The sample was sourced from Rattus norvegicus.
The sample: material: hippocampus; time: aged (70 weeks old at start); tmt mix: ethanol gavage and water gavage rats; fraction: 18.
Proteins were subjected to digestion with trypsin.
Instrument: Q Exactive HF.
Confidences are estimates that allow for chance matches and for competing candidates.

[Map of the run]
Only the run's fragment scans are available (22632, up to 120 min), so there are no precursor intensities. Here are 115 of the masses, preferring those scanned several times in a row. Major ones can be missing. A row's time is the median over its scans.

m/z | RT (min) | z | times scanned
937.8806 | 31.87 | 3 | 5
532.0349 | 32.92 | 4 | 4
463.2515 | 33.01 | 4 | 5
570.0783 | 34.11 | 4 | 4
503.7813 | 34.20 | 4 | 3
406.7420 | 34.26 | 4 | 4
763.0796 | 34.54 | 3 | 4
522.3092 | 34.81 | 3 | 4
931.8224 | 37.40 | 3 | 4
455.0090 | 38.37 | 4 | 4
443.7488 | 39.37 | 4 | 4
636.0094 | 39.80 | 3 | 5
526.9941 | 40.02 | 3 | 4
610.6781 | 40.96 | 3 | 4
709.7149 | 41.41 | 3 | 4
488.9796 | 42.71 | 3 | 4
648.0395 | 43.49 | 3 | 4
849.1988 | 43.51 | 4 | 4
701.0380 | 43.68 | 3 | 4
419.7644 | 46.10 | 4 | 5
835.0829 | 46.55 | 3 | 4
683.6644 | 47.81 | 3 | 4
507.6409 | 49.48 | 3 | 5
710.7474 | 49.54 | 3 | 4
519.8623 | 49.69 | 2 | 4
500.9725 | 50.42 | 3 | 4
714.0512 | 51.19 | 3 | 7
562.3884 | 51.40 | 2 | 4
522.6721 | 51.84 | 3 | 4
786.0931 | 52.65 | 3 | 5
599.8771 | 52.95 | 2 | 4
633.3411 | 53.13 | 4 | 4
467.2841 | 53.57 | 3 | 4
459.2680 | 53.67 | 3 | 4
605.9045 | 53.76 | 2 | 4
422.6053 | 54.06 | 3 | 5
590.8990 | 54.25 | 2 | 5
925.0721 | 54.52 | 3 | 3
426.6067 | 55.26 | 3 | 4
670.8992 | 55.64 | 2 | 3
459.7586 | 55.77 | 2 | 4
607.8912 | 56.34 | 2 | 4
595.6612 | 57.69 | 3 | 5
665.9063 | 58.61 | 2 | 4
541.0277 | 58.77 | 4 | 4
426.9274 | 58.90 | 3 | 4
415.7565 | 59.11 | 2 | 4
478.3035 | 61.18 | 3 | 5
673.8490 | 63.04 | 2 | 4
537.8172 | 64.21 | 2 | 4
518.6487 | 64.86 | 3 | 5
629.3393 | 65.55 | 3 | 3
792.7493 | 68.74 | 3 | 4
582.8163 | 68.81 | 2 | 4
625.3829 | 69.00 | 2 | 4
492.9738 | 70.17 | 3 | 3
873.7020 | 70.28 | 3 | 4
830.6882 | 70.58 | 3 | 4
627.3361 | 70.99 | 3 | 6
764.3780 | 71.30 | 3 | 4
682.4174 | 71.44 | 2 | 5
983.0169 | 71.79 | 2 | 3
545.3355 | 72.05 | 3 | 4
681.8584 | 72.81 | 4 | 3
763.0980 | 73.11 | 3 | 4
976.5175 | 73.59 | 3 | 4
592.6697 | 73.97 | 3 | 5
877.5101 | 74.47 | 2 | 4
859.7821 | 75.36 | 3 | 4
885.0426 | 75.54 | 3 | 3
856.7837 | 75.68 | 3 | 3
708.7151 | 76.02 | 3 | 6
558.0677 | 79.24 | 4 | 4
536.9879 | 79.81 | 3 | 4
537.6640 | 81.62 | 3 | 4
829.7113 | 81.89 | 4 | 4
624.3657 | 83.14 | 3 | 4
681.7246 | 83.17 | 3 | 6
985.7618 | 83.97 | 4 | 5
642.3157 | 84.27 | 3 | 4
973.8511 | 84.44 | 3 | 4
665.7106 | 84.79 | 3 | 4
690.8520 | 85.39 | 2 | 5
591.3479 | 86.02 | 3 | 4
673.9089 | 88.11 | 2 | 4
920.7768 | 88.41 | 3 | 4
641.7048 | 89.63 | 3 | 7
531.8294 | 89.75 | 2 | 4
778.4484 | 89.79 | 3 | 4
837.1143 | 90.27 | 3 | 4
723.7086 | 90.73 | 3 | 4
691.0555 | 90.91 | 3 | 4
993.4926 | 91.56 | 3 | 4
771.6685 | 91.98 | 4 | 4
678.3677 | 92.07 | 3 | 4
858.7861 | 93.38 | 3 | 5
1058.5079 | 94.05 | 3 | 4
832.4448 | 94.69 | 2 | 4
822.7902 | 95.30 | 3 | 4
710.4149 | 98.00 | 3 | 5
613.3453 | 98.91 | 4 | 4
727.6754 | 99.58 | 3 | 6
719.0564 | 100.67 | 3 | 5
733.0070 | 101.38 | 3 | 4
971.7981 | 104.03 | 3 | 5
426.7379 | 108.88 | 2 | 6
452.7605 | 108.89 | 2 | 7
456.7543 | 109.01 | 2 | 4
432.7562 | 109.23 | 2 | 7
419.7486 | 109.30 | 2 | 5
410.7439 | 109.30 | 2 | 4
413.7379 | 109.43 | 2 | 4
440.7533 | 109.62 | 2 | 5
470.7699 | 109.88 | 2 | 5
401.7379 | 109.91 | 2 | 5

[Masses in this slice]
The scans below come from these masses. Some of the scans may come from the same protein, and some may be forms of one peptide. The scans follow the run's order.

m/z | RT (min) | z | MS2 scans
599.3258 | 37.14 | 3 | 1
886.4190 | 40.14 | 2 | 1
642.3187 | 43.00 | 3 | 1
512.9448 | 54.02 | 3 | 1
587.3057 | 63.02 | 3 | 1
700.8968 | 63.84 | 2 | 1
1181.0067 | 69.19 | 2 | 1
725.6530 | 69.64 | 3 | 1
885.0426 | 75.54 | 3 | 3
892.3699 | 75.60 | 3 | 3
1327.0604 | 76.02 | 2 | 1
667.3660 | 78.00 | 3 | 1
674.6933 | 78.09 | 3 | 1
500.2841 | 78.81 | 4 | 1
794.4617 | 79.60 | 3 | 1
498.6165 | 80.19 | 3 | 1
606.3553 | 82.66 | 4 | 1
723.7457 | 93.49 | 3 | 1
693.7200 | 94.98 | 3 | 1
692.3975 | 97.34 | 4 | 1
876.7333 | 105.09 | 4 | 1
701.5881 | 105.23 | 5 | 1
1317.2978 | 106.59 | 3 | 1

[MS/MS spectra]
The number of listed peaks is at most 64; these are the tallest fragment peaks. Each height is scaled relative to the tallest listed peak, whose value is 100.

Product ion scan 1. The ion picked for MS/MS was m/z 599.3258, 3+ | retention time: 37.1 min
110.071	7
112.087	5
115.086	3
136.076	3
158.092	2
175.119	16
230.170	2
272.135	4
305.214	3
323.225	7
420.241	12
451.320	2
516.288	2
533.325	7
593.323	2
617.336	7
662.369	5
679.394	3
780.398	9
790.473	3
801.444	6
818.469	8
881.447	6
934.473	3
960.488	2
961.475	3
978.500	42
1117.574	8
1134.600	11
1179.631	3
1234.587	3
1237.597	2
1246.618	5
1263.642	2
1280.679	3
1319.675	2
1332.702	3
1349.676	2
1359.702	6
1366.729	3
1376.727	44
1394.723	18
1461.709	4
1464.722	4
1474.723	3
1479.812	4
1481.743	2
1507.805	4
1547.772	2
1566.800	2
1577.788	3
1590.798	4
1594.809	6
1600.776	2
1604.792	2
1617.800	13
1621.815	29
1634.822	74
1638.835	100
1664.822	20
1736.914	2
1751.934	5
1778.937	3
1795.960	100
Interpreted peaks:
175.12 y1
516.29 y4
617.34 y5
780.40 y6
881.45 y7
978.50 y8
1134.60 y9
1263.64 y10
1376.73 y11
420.24 b1
533.33 b2
662.37 b3
818.47 b4
1179.63 b7
1280.68 b8
1394.72 b9
1507.81 b10
158.09 y1-NH3
272.14 y2-NH3
960.49 y8-H2O
961.48 y8-NH3
1117.57 y9-NH3
1246.62 y10-NH3
1359.70 y11-NH3
801.44 b4-NH3
790.47 a4
1366.73 a9
1479.81 a10
593.32 precursor-H2O^3
1795.96 precursor
112.09 imm. R-NH3
136.08 imm. Y
305.21 tag ion
Assignment: [TMTpro]-DIERPTYTNLNR
Reliability: secure

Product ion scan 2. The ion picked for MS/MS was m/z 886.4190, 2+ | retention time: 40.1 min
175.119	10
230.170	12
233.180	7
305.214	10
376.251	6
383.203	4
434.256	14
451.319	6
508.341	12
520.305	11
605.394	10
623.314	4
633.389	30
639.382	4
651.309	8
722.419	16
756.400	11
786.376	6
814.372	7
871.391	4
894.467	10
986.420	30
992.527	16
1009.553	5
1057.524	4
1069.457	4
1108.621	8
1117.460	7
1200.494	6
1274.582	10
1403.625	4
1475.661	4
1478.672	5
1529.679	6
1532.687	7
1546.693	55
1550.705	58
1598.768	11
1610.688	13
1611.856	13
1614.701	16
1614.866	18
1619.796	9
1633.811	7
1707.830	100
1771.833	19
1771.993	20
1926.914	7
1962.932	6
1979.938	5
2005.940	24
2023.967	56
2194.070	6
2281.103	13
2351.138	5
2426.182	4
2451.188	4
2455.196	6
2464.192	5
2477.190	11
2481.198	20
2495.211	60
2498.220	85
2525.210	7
Interpreted peaks:
451.32 y1
508.34 y2
639.38 y3
434.26 b1
651.31 b3
814.37 b4
871.39 b5
986.42 b6
722.42 y4-CH4SO
894.47 y6-CH4SO
1057.52 y7-CH4SO
1274.58 y9-CH4SO
1069.46 b7-CH4SO
1200.49 b8-CH4SO
623.31 a3
786.38 a4
1771.83 precursor
305.21 tag ion
Assignment: [TMTpro]-EGC[Carbamidomethyl]YGDM[Oxidation]MGK[TMTpro]
Reliability: uncertain
Runners-up: [TMTpro]-EGC[Carbamidomethyl]YGDMM[Oxidation]GK[TMTpro], outside chance
These differ only in where the modification sits.
Likely interfering peptide: [TMTpro]-ASGLPPTESNC[Carbamidomethyl]EVPRPSTAPQR, charge 3, m/z 885.79; its peaks: y1 175.12, b3 520.31, b4 633.39, y7 756.40, y9 1009.55, y10 1108.62, y14 1598.77

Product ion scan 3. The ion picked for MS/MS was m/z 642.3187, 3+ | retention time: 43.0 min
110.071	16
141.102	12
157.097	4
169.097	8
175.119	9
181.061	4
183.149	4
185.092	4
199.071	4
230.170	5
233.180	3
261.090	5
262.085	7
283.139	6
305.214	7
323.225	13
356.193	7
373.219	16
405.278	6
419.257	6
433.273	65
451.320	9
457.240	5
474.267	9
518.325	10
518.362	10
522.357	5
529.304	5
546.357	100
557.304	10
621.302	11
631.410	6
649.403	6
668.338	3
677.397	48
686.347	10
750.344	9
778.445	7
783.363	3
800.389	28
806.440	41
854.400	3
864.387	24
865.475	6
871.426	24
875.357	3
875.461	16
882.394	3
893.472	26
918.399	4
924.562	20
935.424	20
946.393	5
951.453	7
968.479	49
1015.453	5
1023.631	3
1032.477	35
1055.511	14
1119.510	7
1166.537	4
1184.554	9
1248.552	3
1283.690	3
Interpreted peaks:
175.12 y1
373.22 y3
474.27 y4
621.30 y5
750.34 y6
864.39 y7
935.42 y8
1032.48 y9
1119.51 y10
1248.55 y11
433.27 b1
546.36 b2
677.40 b3
806.44 b4
893.47 b5
356.19 y3-NH3
457.24 y4-NH3
557.30 y5-CH4SO
686.35 y6-CH4SO
800.39 y7-CH4SO
871.43 y8-CH4SO
918.40 y8-NH3
968.48 y9-CH4SO
1015.45 y9-NH3
1055.51 y10-CH4SO
1184.55 y11-CH4SO
875.46 b5-H2O
405.28 a1
518.36 a2
649.40 a3
778.45 a4
865.48 a5
141.10 int(PA-CO)
157.10 int(SP-CO)
169.10 int(PA)
185.09 int(SP)
261.09 int(ME)
283.14 int(PAN)
305.21 tag ion
Assignment: [TMTpro]-QLMESPANEM[Oxidation]TPTR
Reliability: secure

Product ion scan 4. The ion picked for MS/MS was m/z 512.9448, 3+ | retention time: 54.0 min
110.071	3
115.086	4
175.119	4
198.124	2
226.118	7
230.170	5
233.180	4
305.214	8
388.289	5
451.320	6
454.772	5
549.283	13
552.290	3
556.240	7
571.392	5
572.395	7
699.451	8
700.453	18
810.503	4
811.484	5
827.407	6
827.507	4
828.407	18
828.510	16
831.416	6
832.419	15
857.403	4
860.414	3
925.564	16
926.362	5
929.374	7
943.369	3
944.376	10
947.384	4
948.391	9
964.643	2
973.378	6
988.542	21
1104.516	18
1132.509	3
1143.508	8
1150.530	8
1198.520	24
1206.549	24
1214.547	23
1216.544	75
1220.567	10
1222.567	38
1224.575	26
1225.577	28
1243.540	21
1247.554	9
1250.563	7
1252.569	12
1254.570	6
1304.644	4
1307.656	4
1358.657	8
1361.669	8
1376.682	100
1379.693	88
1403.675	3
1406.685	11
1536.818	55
Interpreted peaks: nothing assigned
Assignment: not identified

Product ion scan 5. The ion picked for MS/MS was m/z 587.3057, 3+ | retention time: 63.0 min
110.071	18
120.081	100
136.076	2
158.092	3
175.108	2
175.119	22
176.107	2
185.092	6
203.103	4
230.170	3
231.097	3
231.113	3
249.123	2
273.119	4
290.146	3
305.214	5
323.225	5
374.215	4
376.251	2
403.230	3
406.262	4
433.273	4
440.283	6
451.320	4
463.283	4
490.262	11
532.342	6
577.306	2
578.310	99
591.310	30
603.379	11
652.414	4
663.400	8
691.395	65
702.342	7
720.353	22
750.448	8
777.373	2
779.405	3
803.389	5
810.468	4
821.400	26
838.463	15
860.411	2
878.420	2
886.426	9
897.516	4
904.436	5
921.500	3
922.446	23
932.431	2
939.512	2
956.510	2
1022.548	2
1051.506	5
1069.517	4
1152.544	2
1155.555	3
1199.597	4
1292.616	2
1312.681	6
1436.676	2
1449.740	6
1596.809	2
Interpreted peaks:
175.12 y1
290.15 y2
403.23 y3
490.26 y4
591.31 y5
720.35 y6
821.40 y7
922.45 y8
1069.52 y9
406.26 b1
463.28 b2
578.31 b3
691.40 b4
838.46 b5
939.51 b6
158.09 y1-NH3
273.12 y2-NH3
702.34 y6-H2O
803.39 y7-H2O
904.44 y8-H2O
1051.51 y9-H2O
921.50 b6-H2O
1022.55 b7-H2O
663.40 a4
810.47 a5
175.11 int(TT-CO)
185.09 int(TT-H2O)
203.10 int(TT)
231.10 int(TE)
231.11 int(FT-H2O)
249.12 int(FT)
120.08 imm. F
305.21 tag ion
Assignment: [TMTpro]-TGDIFTTETSIDR
Reliability: secure

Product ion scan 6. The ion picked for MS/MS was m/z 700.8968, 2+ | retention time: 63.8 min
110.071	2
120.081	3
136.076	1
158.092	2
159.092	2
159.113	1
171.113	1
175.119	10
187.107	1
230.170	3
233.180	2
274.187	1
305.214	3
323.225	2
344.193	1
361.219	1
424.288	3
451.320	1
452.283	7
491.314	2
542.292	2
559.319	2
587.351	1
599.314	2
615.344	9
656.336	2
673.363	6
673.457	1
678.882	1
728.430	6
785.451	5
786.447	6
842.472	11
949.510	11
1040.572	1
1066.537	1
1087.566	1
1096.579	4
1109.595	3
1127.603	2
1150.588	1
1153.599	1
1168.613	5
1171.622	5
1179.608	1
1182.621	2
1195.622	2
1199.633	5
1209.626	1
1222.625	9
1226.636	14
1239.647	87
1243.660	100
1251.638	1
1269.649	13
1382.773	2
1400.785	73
Interpreted peaks:
175.12 y1
274.19 y2
361.22 y3
559.32 y5
673.36 y7
786.45 y8
949.51 y9
452.28 b1
615.34 b2
728.43 b3
785.45 b4
842.47 b5
1040.57 b7
1127.60 b8
158.09 y1-NH3
344.19 y3-NH3
542.29 y5-NH3
599.31 y6-NH3
656.34 y7-NH3
1109.60 b8-H2O
424.29 a1
587.35 a2
1400.79 precursor
120.08 imm. F
136.08 imm. Y
305.21 tag ion
Assignment: [TMTpro]-FYLGGPTSVR
Reliability: secure

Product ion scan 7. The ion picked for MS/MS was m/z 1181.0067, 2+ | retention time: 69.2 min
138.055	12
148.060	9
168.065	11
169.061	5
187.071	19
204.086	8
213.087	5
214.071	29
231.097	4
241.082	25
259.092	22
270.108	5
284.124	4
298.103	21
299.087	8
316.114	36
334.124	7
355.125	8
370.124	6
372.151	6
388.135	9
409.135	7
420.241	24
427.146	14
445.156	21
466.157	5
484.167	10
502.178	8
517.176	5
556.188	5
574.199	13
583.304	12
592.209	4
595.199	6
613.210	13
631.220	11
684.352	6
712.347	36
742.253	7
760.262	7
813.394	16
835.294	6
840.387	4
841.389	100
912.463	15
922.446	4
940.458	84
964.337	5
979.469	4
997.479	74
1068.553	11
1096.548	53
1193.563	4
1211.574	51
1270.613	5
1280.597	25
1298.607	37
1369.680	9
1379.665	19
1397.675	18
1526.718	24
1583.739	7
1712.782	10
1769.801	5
Interpreted peaks:
148.06 y1
334.12 y3
592.21 y5
835.29 y8
964.34 y9
420.24 b1
583.30 b2
712.35 b3
841.39 b4
940.46 b5
997.48 b6
1096.55 b7
1211.57 b8
1298.61 b9
1397.68 b10
1526.72 b11
1583.74 b12
1712.78 b13
1769.80 b14
187.07 y2-H2O
316.11 y3-H2O
445.16 y4-H2O
574.20 y5-H2O
631.22 y6-H2O
760.26 y7-H2O
922.45 b5-H2O
979.47 b6-H2O
1193.56 b8-H2O
1280.60 b9-H2O
1379.67 b10-H2O
684.35 a3
813.39 a4
912.46 a5
1068.55 a7
1270.61 a9
1369.68 a10
231.10 int(EE-CO)
241.08 int(EE-H2O)
259.09 int(EE)
370.12 int(EEE-H2O)
388.14 int(EEE)
Assignment: [TMTpro]-DYEEVGVDSVEGEGEEEGE
Reliability: secure

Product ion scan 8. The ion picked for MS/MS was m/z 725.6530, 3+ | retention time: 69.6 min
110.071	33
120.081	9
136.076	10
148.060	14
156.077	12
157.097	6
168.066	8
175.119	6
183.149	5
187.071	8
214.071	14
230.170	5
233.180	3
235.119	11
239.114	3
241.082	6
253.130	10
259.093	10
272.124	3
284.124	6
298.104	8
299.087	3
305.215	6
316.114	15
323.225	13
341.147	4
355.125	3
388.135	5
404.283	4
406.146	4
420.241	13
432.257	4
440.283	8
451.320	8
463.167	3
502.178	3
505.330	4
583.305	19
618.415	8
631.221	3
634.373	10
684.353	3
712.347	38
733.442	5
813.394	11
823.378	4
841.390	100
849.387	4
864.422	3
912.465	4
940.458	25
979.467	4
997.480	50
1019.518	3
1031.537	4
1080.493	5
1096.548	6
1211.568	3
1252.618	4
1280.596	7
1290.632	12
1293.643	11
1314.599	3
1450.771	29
Compared with scan 7, this peptide measures about 186.06 Da lighter. Shared peaks include that scan's b2, b3, b4, b5, b6, b7, b8 and y1. Shifted by that mass: scan 7's y5 to 406.15 (y3 here).
Interpreted peaks:
148.06 y1
406.15 y3
463.17 y4
420.24 b1
583.31 b2
712.35 b3
841.39 b4
940.46 b5
997.48 b6
1096.55 b7
1211.57 b8
259.09 y2-H2O
388.14 y3-H2O
631.22 y6-H2O
823.38 b4-H2O
979.47 b6-H2O
1280.60 b9-H2O
684.35 a3
813.39 a4
912.47 a5
157.10 int(VG)
187.07 int(EG)
272.12 int(GVD)
298.10 int(EGE-H2O)
316.11 int(EGE)
136.08 imm. Y
305.22 tag ion
Assignment: [TMTpro]-DYEEVGVDSVEGEGEEE
Reliability: secure

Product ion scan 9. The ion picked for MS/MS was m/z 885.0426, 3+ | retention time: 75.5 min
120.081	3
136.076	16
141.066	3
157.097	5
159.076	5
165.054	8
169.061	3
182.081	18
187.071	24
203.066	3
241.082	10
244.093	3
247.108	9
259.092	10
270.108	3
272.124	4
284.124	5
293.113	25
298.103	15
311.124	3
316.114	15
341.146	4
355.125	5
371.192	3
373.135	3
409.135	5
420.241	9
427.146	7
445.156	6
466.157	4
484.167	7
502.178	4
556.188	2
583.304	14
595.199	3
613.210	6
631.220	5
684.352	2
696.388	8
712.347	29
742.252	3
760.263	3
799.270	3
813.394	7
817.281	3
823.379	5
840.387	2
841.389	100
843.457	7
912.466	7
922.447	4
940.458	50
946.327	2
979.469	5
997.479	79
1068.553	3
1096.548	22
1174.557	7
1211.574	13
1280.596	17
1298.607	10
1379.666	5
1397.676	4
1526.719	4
Relative to scan 7, this peptide measures about 292.11 Da heavier. The peaks in common include scan 7's b4, b5, b6, b7, b8, b9, b10 and b11.
Interpreted peaks:
182.08 y1
311.12 y2
420.24 b1
583.30 b2
712.35 b3
841.39 b4
940.46 b5
997.48 b6
1096.55 b7
1211.57 b8
1298.61 b9
1397.68 b10
1526.72 b11
293.11 y2-H2O
823.38 b4-H2O
922.45 b5-H2O
979.47 b6-H2O
1280.60 b9-H2O
1379.67 b10-H2O
684.35 a3
813.39 a4
912.47 a5
1068.55 a7
157.10 int(VG)
159.08 int(EG-CO)
169.06 int(EG-H2O)
187.07 int(EG)
203.07 int(DS)
241.08 int(EE-H2O)
244.09 int(GEG)
259.09 int(EE)
272.12 int(GVD)
298.10 int(EGE-H2O)
316.11 int(EGE)
371.19 int(VGVD)
373.14 int(EGEG)
445.16 int(EGEE)
136.08 imm. Y
Assignment: [TMTpro]-DYEEVGVDSVEGEGEEEGEEY
Reliability: secure

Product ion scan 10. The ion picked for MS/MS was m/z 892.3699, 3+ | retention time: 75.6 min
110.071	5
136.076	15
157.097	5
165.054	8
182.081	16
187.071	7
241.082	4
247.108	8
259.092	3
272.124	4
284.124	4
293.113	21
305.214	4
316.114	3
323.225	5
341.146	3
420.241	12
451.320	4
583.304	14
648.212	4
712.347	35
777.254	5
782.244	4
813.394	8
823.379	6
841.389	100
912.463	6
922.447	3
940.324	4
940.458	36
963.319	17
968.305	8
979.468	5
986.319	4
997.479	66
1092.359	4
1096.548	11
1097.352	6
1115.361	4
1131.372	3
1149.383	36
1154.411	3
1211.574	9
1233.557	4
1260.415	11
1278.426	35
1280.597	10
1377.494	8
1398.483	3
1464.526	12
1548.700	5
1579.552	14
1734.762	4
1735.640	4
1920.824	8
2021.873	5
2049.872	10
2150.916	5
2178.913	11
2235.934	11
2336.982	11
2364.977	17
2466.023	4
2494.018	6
Compared with scan 9, the neutral mass is about 21.98 Da heavier. Recurring here: scan 9's b2, b3, b4, b5, b6, b7, b8 and y1.
Interpreted peaks:
182.08 y1
1092.36 y9
1149.38 y10
1278.43 y11
1377.49 y12
1464.53 y13
1579.55 y14
1735.64 y16
420.24 b1
583.30 b2
712.35 b3
841.39 b4
940.46 b5
997.48 b6
1096.55 b7
1211.57 b8
1734.76 b13
1920.82 b15
2049.87 b16
2178.91 b17
2235.93 b18
2364.98 b19
2494.02 b20
293.11 y2-H2O
1131.37 y10-H2O
1260.42 y11-H2O
823.38 b4-H2O
922.45 b5-H2O
979.47 b6-H2O
1280.60 b9-H2O
813.39 a4
912.46 a5
2021.87 a16
2150.92 a17
2336.98 a19
2466.02 a20
157.10 int(VG)
187.07 int(EG)
241.08 int(EE-H2O)
259.09 int(EE)
272.12 int(GVD)
316.11 int(GEE)
136.08 imm. Y
305.21 tag ion
Assignment: [TMTpro]-DYEEVGVDSVEGEGEEEGEEY + a sodium ion in place of a proton (+21.982 Da) (site open)
Reliability: probable

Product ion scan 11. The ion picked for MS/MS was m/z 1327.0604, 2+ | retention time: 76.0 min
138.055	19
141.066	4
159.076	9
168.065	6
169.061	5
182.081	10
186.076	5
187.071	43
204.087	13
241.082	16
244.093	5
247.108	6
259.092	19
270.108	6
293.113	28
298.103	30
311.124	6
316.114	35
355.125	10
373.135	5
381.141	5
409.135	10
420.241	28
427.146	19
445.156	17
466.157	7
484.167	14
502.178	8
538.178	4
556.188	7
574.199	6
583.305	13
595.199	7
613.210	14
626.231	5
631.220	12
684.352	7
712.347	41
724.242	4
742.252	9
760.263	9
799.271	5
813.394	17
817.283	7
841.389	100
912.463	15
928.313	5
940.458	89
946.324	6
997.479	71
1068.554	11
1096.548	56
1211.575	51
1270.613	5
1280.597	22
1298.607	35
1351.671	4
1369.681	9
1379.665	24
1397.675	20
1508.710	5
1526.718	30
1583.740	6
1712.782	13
Same neutral mass as scan 9, at another charge and at about the same time. Shared peaks include scan 9's b6, b7, b8, b9, b10, b11, y1 and y2.
Interpreted peaks:
182.08 y1
311.12 y2
626.23 y5
420.24 b1
583.31 b2
712.35 b3
841.39 b4
940.46 b5
997.48 b6
1096.55 b7
1211.58 b8
1298.61 b9
1397.68 b10
1526.72 b11
1583.74 b12
1712.78 b13
293.11 y2-H2O
1280.60 b9-H2O
1379.67 b10-H2O
1508.71 b11-H2O
684.35 a3
813.39 a4
912.46 a5
1068.55 a7
1270.61 a9
1369.68 a10
159.08 int(EG-CO)
169.06 int(EG-H2O)
187.07 int(EG)
241.08 int(EE-H2O)
244.09 int(GEG)
259.09 int(EE)
298.10 int(EGE-H2O)
316.11 int(EGE)
373.14 int(EGEG)
445.16 int(EGEE)
Assignment: [TMTpro]-DYEEVGVDSVEGEGEEEGEEY
Reliability: secure

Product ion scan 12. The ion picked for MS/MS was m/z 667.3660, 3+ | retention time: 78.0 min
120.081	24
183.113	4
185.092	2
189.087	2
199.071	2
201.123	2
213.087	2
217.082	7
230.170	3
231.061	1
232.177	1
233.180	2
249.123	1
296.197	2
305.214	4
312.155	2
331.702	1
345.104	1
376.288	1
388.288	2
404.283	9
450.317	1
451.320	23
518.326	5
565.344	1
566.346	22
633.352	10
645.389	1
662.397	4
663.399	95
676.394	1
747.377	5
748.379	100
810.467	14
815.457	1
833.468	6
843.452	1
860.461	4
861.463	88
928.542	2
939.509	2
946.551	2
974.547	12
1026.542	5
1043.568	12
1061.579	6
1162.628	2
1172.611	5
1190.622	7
Interpreted peaks:
451.32 y1
566.35 y2
663.40 y3
810.47 y4
939.51 y5
1026.54 y6
404.28 b1
518.33 b2
633.35 b3
748.38 b4
861.46 b5
974.55 b6
1061.58 b7
1190.62 b8
645.39 y3-H2O
843.45 b5-H2O
1043.57 b7-H2O
1172.61 b8-H2O
376.29 a1
833.47 a5
946.55 a6
1162.63 a8
183.11 int(IS-H2O)
185.09 int(PD-CO)
189.09 int(SE-CO)
199.07 int(SE-H2O)
201.12 int(IS)
213.09 int(PD)
217.08 int(SE)
231.06 int(DD)
345.10 int(NDD)
120.08 imm. F
305.21 tag ion
Assignment: [TMTpro]-VNDDLISEFPDK[TMTpro]
Reliability: secure

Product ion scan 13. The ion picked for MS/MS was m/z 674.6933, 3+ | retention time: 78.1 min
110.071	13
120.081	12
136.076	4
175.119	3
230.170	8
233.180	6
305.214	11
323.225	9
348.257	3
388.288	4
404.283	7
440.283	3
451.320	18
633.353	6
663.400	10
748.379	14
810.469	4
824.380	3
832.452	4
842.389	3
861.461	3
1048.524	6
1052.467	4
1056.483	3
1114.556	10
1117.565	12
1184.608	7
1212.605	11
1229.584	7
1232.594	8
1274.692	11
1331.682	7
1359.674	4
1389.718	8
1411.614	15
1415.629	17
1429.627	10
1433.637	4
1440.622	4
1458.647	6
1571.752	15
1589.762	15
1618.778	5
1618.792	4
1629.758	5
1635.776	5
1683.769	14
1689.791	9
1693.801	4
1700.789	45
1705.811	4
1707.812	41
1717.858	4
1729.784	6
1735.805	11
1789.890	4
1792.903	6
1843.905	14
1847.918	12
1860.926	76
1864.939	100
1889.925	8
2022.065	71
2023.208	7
Relative to scan 12, the neutral mass is about 21.98 Da heavier. Recurring here: scan 12's b1, b3, b4, b5, y1, y3 and y4. Shifted by that mass: that scan's b8 to 1212.61, y6 to 1048.52.
Interpreted peaks:
451.32 y1
663.40 y3
810.47 y4
1048.52 y6
1274.69 y8
1389.72 y9
1618.79 y11
404.28 b1
633.35 b3
748.38 b4
861.46 b5
1212.61 b8
1359.67 b9
1571.75 b11
1184.61 a8
1331.68 a9
2022.07 precursor
120.08 imm. F
305.21 tag ion
Assignment: [TMTpro]-VNDDLISEFPDK[TMTpro] plus a sodium ion in place of a proton (+21.982 Da), site not determined
Reliability: probable

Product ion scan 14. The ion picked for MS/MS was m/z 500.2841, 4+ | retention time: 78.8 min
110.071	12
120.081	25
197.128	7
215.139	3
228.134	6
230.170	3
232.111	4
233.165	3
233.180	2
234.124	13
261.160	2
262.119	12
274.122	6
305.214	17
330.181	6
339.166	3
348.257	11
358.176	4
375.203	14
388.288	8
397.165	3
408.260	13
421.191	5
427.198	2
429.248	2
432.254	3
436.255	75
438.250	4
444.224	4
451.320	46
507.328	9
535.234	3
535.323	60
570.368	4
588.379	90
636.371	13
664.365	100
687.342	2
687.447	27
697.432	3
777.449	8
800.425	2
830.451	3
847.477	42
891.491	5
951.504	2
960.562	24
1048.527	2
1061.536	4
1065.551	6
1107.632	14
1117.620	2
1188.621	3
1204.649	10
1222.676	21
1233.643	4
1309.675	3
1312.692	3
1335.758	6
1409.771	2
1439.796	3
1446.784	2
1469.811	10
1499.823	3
Interpreted peaks:
451.32 y1
588.38 y2
687.45 y3
847.48 y4
960.56 y5
1107.63 y6
436.26 b1
535.32 b2
664.37 b3
777.45 b4
891.49 b5
570.37 y2-H2O
830.45 y4-NH3
1204.65 y7-NH3
1446.78 y9-NH3
408.26 a1
507.33 a2
636.37 a3
228.13 int(IN)
233.17 int(FL-CO)
234.12 int(NF-CO)
261.16 int(FL)
262.12 int(NF)
274.12 int(LC[Carbamidomethyl])
375.20 int(INF)
397.17 int(C[Carbamidomethyl]VH)
421.19 int(FLC[Carbamidomethyl])
535.23 int(NFLC[Carbamidomethyl])
110.07 imm. H
120.08 imm. F
305.21 tag ion
Assignment: [TMTpro]-MVEINFLC[Carbamidomethyl]VHK[TMTpro]
Reliability: secure

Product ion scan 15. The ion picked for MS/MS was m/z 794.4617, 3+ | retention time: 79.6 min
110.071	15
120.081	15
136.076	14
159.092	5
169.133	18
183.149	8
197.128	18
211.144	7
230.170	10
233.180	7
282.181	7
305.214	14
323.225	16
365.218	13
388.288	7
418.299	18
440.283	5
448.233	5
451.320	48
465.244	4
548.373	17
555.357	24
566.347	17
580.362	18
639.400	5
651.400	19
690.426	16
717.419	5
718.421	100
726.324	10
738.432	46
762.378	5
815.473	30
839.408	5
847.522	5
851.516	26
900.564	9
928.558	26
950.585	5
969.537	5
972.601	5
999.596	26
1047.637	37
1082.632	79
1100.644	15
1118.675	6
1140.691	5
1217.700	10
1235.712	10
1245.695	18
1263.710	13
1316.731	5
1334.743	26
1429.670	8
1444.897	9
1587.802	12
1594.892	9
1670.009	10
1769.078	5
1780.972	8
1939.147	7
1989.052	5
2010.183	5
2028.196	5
Interpreted peaks:
451.32 y1
580.36 y2
651.40 y3
738.43 y4
851.52 y5
950.59 y6
1047.64 y7
1118.68 y8
418.30 b1
555.36 b2
815.47 b4
928.56 b5
999.60 b6
1100.64 b7
1263.71 b8
1334.74 b9
1082.63 b7-H2O
1245.70 b8-H2O
1316.73 b9-H2O
900.56 a5
1235.71 a8
169.13 int(PV-CO)
197.13 int(PV)
110.07 imm. H
120.08 imm. F
136.08 imm. Y
305.21 tag ion
Assignment: [TMTpro]-IHFP[Oxidation]LATYAPVISAEK[TMTpro]
Reliability: outside chance
Runners-up: [TMTpro]-IH[Oxidation]FPLATYAPVISAEK[TMTpro], outside chance
These differ only in where the modification sits.

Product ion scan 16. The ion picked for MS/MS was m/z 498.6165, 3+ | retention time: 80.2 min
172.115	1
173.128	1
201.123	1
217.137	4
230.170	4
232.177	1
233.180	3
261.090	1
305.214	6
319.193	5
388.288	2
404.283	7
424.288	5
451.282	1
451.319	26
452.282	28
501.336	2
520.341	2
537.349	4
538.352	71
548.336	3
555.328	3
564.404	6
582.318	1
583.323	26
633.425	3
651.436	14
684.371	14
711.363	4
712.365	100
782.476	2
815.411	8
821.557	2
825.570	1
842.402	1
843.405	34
Interpreted peaks:
451.32 y1
538.35 y2
651.44 y3
782.48 y4
452.28 b1
583.32 b2
712.37 b3
843.41 b4
520.34 y2-H2O
633.43 y3-H2O
424.29 a1
555.33 a2
684.37 a3
815.41 a4
173.13 int(LS-CO)
201.12 int(LS)
261.09 int(ME)
305.21 tag ion
Assignment: [TMTpro]-FMEMLSK[TMTpro]
Reliability: secure

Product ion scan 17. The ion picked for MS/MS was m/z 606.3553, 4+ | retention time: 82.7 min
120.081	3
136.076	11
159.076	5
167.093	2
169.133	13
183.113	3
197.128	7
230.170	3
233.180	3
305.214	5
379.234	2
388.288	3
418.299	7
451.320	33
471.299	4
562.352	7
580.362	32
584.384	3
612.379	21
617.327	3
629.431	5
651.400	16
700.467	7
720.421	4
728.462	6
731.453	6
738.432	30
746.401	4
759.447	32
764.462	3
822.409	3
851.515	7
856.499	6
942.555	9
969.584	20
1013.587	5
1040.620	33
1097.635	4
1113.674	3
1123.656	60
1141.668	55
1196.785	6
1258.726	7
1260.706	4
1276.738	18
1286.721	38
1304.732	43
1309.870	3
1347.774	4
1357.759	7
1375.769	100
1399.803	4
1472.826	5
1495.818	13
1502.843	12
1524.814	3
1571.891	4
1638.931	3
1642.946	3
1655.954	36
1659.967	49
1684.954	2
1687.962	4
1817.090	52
Interpreted peaks:
451.32 y1
580.36 y2
651.40 y3
738.43 y4
851.52 y5
418.30 b1
612.38 b2
759.45 b3
856.50 b4
969.58 b5
1040.62 b6
1141.67 b7
1304.73 b8
1375.77 b9
1472.83 b10
1571.89 b11
562.35 y2-H2O
720.42 y4-H2O
1123.66 b7-H2O
1286.72 b8-H2O
1357.76 b9-H2O
584.38 a2
731.45 a3
1113.67 a7
1276.74 a8
1347.77 a9
159.08 int(SA)
169.13 int(PV-CO)
197.13 int(PV)
617.33 int(PLATYA)
120.08 imm. F
136.08 imm. Y
305.21 tag ion
Assignment: [TMTpro]-IH[Carbamidomethyl]FPLATYAPVISAEK[TMTpro]
Reliability: probable

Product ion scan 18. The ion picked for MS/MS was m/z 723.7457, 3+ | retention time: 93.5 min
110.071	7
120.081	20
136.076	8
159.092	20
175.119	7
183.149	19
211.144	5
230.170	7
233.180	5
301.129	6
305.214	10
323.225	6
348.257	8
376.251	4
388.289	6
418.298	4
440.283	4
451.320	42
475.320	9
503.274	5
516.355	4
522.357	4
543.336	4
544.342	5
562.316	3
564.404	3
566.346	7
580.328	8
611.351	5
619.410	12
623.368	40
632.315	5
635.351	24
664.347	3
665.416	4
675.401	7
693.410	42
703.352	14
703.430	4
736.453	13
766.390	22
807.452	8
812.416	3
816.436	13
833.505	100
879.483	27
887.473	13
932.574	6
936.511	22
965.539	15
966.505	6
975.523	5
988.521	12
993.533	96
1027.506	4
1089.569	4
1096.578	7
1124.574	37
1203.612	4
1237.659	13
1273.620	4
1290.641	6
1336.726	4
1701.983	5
Interpreted peaks:
451.32 y1
566.35 y2
623.37 y3
736.45 y4
833.51 y5
932.57 y6
580.33 b3
693.41 b4
879.48 b5
936.51 b6
993.53 b7
1124.57 b8
1237.66 b9
1336.73 b10
562.32 b3-H2O
675.40 b4-H2O
975.52 b7-H2O
665.42 a4
965.54 a7
1096.58 a8
183.15 int(PI-CO)
211.14 int(PI)
301.13 int(WGG)
159.09 imm. W
305.21 tag ion
Assignment: [TMTpro]-STSLWGGMLVPIGDK[TMTpro]
Reliability: secure

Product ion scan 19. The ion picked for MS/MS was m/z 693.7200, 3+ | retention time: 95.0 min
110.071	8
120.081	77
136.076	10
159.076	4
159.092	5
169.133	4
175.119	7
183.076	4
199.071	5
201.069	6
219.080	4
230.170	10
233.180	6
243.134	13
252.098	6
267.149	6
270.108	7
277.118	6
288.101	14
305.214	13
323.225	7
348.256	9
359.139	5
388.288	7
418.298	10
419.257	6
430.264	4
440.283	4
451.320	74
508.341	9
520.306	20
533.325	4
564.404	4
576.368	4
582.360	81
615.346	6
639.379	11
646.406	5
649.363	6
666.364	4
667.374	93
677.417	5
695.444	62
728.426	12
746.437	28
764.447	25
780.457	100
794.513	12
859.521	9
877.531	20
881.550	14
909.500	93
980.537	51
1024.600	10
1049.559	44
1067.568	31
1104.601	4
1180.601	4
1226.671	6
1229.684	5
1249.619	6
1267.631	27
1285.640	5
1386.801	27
Interpreted peaks:
451.32 y1
582.36 y2
695.44 y3
794.51 y4
881.55 y5
419.26 b1
520.31 b2
667.37 b3
780.46 b4
909.50 b5
980.54 b6
1067.57 b7
1285.64 b9
649.36 b3-H2O
1049.56 b7-H2O
1180.60 b8-H2O
1267.63 b9-H2O
639.38 a3
159.08 int(AS)
201.07 int(SM-H2O)
219.08 int(SM)
243.13 int(LE)
120.08 imm. F
305.21 tag ion
Assignment: [TMTpro]-NTFLEASMSVIMK[TMTpro]
Reliability: secure

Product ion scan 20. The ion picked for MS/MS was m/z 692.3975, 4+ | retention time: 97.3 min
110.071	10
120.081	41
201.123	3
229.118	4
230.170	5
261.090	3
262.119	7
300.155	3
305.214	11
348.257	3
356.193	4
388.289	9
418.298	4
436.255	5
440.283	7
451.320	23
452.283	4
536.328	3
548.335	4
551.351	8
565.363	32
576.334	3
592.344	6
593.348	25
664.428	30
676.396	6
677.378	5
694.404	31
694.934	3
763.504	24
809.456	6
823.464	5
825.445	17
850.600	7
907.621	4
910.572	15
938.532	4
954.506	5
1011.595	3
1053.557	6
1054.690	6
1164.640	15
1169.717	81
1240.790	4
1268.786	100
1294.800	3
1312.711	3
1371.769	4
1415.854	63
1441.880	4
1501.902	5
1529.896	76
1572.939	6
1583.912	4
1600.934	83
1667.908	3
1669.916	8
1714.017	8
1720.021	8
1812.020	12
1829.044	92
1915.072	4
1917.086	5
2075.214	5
Interpreted peaks:
451.32 y1
565.36 y2
694.40 y3
825.45 y4
938.53 y5
1053.56 y6
418.30 b1
850.60 b2
907.62 b3
1054.69 b4
1169.72 b5
1268.79 b6
1415.85 b7
1529.90 b8
1600.93 b9
1714.02 b10
1829.04 b11
548.34 y2-NH3
676.40 y3-H2O
677.38 y3-NH3
1583.91 b9-NH3
1812.02 b11-NH3
1240.79 a6
1501.90 a8
1572.94 a9
201.12 int(LD-CO)
229.12 int(LD)
261.09 int(ME)
262.12 int(FN)
300.16 int(ALD)
120.08 imm. F
305.21 tag ion
Assignment: [TMTpro]-LK[TMTpro]GFDVFNALDLMENK[TMTpro]
Reliability: secure

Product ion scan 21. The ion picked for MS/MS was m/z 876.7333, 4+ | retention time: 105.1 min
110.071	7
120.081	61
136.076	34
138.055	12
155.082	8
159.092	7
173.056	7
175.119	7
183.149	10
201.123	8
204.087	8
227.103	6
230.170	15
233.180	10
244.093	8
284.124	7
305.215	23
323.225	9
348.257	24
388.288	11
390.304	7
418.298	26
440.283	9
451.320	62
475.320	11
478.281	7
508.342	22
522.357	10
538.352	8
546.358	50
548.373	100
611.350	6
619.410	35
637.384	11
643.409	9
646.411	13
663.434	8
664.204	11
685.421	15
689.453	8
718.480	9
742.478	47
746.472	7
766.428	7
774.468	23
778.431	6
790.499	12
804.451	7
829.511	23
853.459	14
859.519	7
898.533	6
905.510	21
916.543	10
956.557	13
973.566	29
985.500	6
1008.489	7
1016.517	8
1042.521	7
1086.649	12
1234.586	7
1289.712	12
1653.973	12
Interpreted peaks:
451.32 y1
548.37 y2
619.41 y3
718.48 y4
418.30 b1
475.32 b2
546.36 b3
643.41 b4
742.48 b5
829.51 b6
916.54 b7
973.57 b8
1086.65 b9
898.53 b7-H2O
390.30 a1
201.12 int(LS)
120.08 imm. F
136.08 imm. Y
305.22 tag ion
Assignment: [TMTpro]-LGAPVSSGLSDLFDLTSGVGTLSGSYVAPK[TMTpro]
Reliability: probable

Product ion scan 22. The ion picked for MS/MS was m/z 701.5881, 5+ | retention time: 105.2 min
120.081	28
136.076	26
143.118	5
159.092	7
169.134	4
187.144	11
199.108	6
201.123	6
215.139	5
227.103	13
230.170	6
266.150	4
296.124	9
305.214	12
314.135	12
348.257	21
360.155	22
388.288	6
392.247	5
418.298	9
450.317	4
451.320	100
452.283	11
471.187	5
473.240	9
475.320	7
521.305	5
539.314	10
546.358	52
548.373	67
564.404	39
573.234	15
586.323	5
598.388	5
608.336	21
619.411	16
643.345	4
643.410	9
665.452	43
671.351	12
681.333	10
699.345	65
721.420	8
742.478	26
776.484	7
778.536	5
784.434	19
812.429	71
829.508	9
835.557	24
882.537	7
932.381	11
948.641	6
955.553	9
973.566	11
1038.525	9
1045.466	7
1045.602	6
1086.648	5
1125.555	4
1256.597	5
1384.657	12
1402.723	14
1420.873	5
The same neutral mass as scan 21, at another charge and at about the same time. Shared peaks include that scan's b4, b5, b6, b8, b9, y1, y2 and y3.
Interpreted peaks:
451.32 y1
548.37 y2
619.41 y3
418.30 b1
475.32 b2
546.36 b3
643.41 b4
742.48 b5
829.51 b6
973.57 b8
1086.65 b9
955.55 b8-H2O
120.08 imm. F
136.08 imm. Y
305.21 tag ion
Assignment: [TMTpro]-LGAPVSSGLSDLFDLTSGVGTLSGSYVAPK[TMTpro]
Reliability: probable

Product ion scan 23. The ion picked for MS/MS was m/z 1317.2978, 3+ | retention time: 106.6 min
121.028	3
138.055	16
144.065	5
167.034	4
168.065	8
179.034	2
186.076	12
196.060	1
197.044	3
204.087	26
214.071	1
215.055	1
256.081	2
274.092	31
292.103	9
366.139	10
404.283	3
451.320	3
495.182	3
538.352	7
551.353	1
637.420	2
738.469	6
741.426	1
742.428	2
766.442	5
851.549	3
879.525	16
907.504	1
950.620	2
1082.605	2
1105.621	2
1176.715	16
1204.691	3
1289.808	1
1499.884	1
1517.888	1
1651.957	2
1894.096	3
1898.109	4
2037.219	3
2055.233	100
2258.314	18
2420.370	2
Interpreted peaks:
451.32 y1
538.35 y2
637.42 y3
738.47 y4
851.55 y5
950.62 y6
1176.72 y8
1289.81 y9
1651.96 y12
404.28 b1
551.35 b2
766.44 b4
879.53 b5
1105.62 b7
1204.69 b8
1517.89 b11
1499.88 b11-H2O
138.06 HexNAc fragment
144.07 HexNAc fragment
168.07 HexNAc-2H2O
186.08 HexNAc-H2O
204.09 HexNAc
274.09 NeuAc-H2O
292.10 NeuAc
366.14 HexHexNAc
2055.23 Y0
2258.31 Y1
Assignment: [TMTpro]-VFSQIPEVITVSK[TMTpro] with O-linked sugar of composition HexNAc2Hex2NeuAc4 (+1894.646 Da); the site is not settled
Reliability: probable

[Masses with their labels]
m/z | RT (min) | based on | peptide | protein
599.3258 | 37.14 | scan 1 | [TMTpro]-DIERPTYTNLNR | Tuba1a (or a close relative)
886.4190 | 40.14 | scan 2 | [TMTpro]-EGC[Carbamidomethyl]YGDM[Oxidation]MGK[TMTpro] (site uncertain) | Vcan
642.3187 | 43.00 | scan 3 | [TMTpro]-QLMESPANEM[Oxidation]TPTR | Lap3
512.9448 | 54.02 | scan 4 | not assigned | -
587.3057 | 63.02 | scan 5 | [TMTpro]-TGDIFTTETSIDR | Pcdh1
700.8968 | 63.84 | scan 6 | [TMTpro]-FYLGGPTSVR | Samm50
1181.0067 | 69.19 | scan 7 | [TMTpro]-DYEEVGVDSVEGEGEEEGE | Tuba1a (or a close relative)
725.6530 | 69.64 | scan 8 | [TMTpro]-DYEEVGVDSVEGEGEEE | Tuba1a (or a close relative)
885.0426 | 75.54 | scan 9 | [TMTpro]-DYEEVGVDSVEGEGEEEGEEY | Tuba1a (or a close relative)
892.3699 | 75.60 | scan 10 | [TMTpro]-DYEEVGVDSVEGEGEEEGEEY plus a sodium ion in place of a proton (+21.982 Da), site not determined | Tuba1a (or a close relative)
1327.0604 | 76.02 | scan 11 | [TMTpro]-DYEEVGVDSVEGEGEEEGEEY | Tuba1a (or a close relative)
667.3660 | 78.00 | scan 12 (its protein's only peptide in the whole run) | [TMTpro]-VNDDLISEFPDK[TMTpro] | Dlg1 (rests on one peptide)
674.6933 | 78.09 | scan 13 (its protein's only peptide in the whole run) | [TMTpro]-VNDDLISEFPDK[TMTpro] with a sodium ion in place of a proton (+21.982 Da); the site is not settled | Dlg1 (rests on one peptide)
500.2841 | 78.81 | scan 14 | [TMTpro]-MVEINFLC[Carbamidomethyl]VHK[TMTpro] | Nmt1
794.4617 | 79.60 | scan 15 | [TMTpro]-IHFP[Oxidation]LATYAPVISAEK[TMTpro] (only a guess) | Tuba1a (or a close relative), if the peptide is right
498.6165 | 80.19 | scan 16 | [TMTpro]-FMEMLSK[TMTpro] | Ap1b1
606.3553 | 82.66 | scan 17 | [TMTpro]-IH[Carbamidomethyl]FPLATYAPVISAEK[TMTpro] | Tuba1a (or a close relative)
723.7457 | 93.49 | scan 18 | [TMTpro]-STSLWGGMLVPIGDK[TMTpro] | Samm50
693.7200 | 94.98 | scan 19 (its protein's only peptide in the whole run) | [TMTpro]-NTFLEASMSVIMK[TMTpro] | Retsat (rests on one peptide)
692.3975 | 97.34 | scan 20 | [TMTpro]-LK[TMTpro]GFDVFNALDLMENK[TMTpro] | a variant or close relative of Nmt1
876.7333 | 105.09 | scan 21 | [TMTpro]-LGAPVSSGLSDLFDLTSGVGTLSGSYVAPK[TMTpro] | Ap1b1
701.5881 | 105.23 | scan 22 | [TMTpro]-LGAPVSSGLSDLFDLTSGVGTLSGSYVAPK[TMTpro] | Ap1b1
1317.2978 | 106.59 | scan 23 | [TMTpro]-VFSQIPEVITVSK[TMTpro] plus O-linked sugar of composition HexNAc2Hex2NeuAc4 (+1894.646 Da), site not determined | Vcan

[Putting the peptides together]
- Scans 1, 7, 8, 9, 10, 11 and 17: 5 peptides of Tubulin alpha-1A chain (Tuba1a, P68370). These scans cover residues 218-229, 265-280 and 431-451 of its 451 residues. Each could also come from a close relative. Scan 15 may belong here too.
- Scans 2 and 23: 2 peptides of Versican core protein (Vcan, D4A8Y6). These scans cover residues 215-224 and 577-589 of its 3357 residues.
- Scans 6 and 18: 2 peptides of Sorting and assembly machinery component 50 homolog (Samm50, Q6AXV4). These scans cover residues 315-329 and 337-346 of its 469 residues.
- Scans 14 and 20: 2 peptides of Glycylpeptide N-tetradecanoyltransferase 1 (Nmt1, Q8K1Q0) or of its close relatives.
- Scans 16, 21 and 22: 2 peptides of AP-1 complex subunit beta-1 (Ap1b1, P52303). These scans cover residues 266-272 and 694-723 of its 949 residues.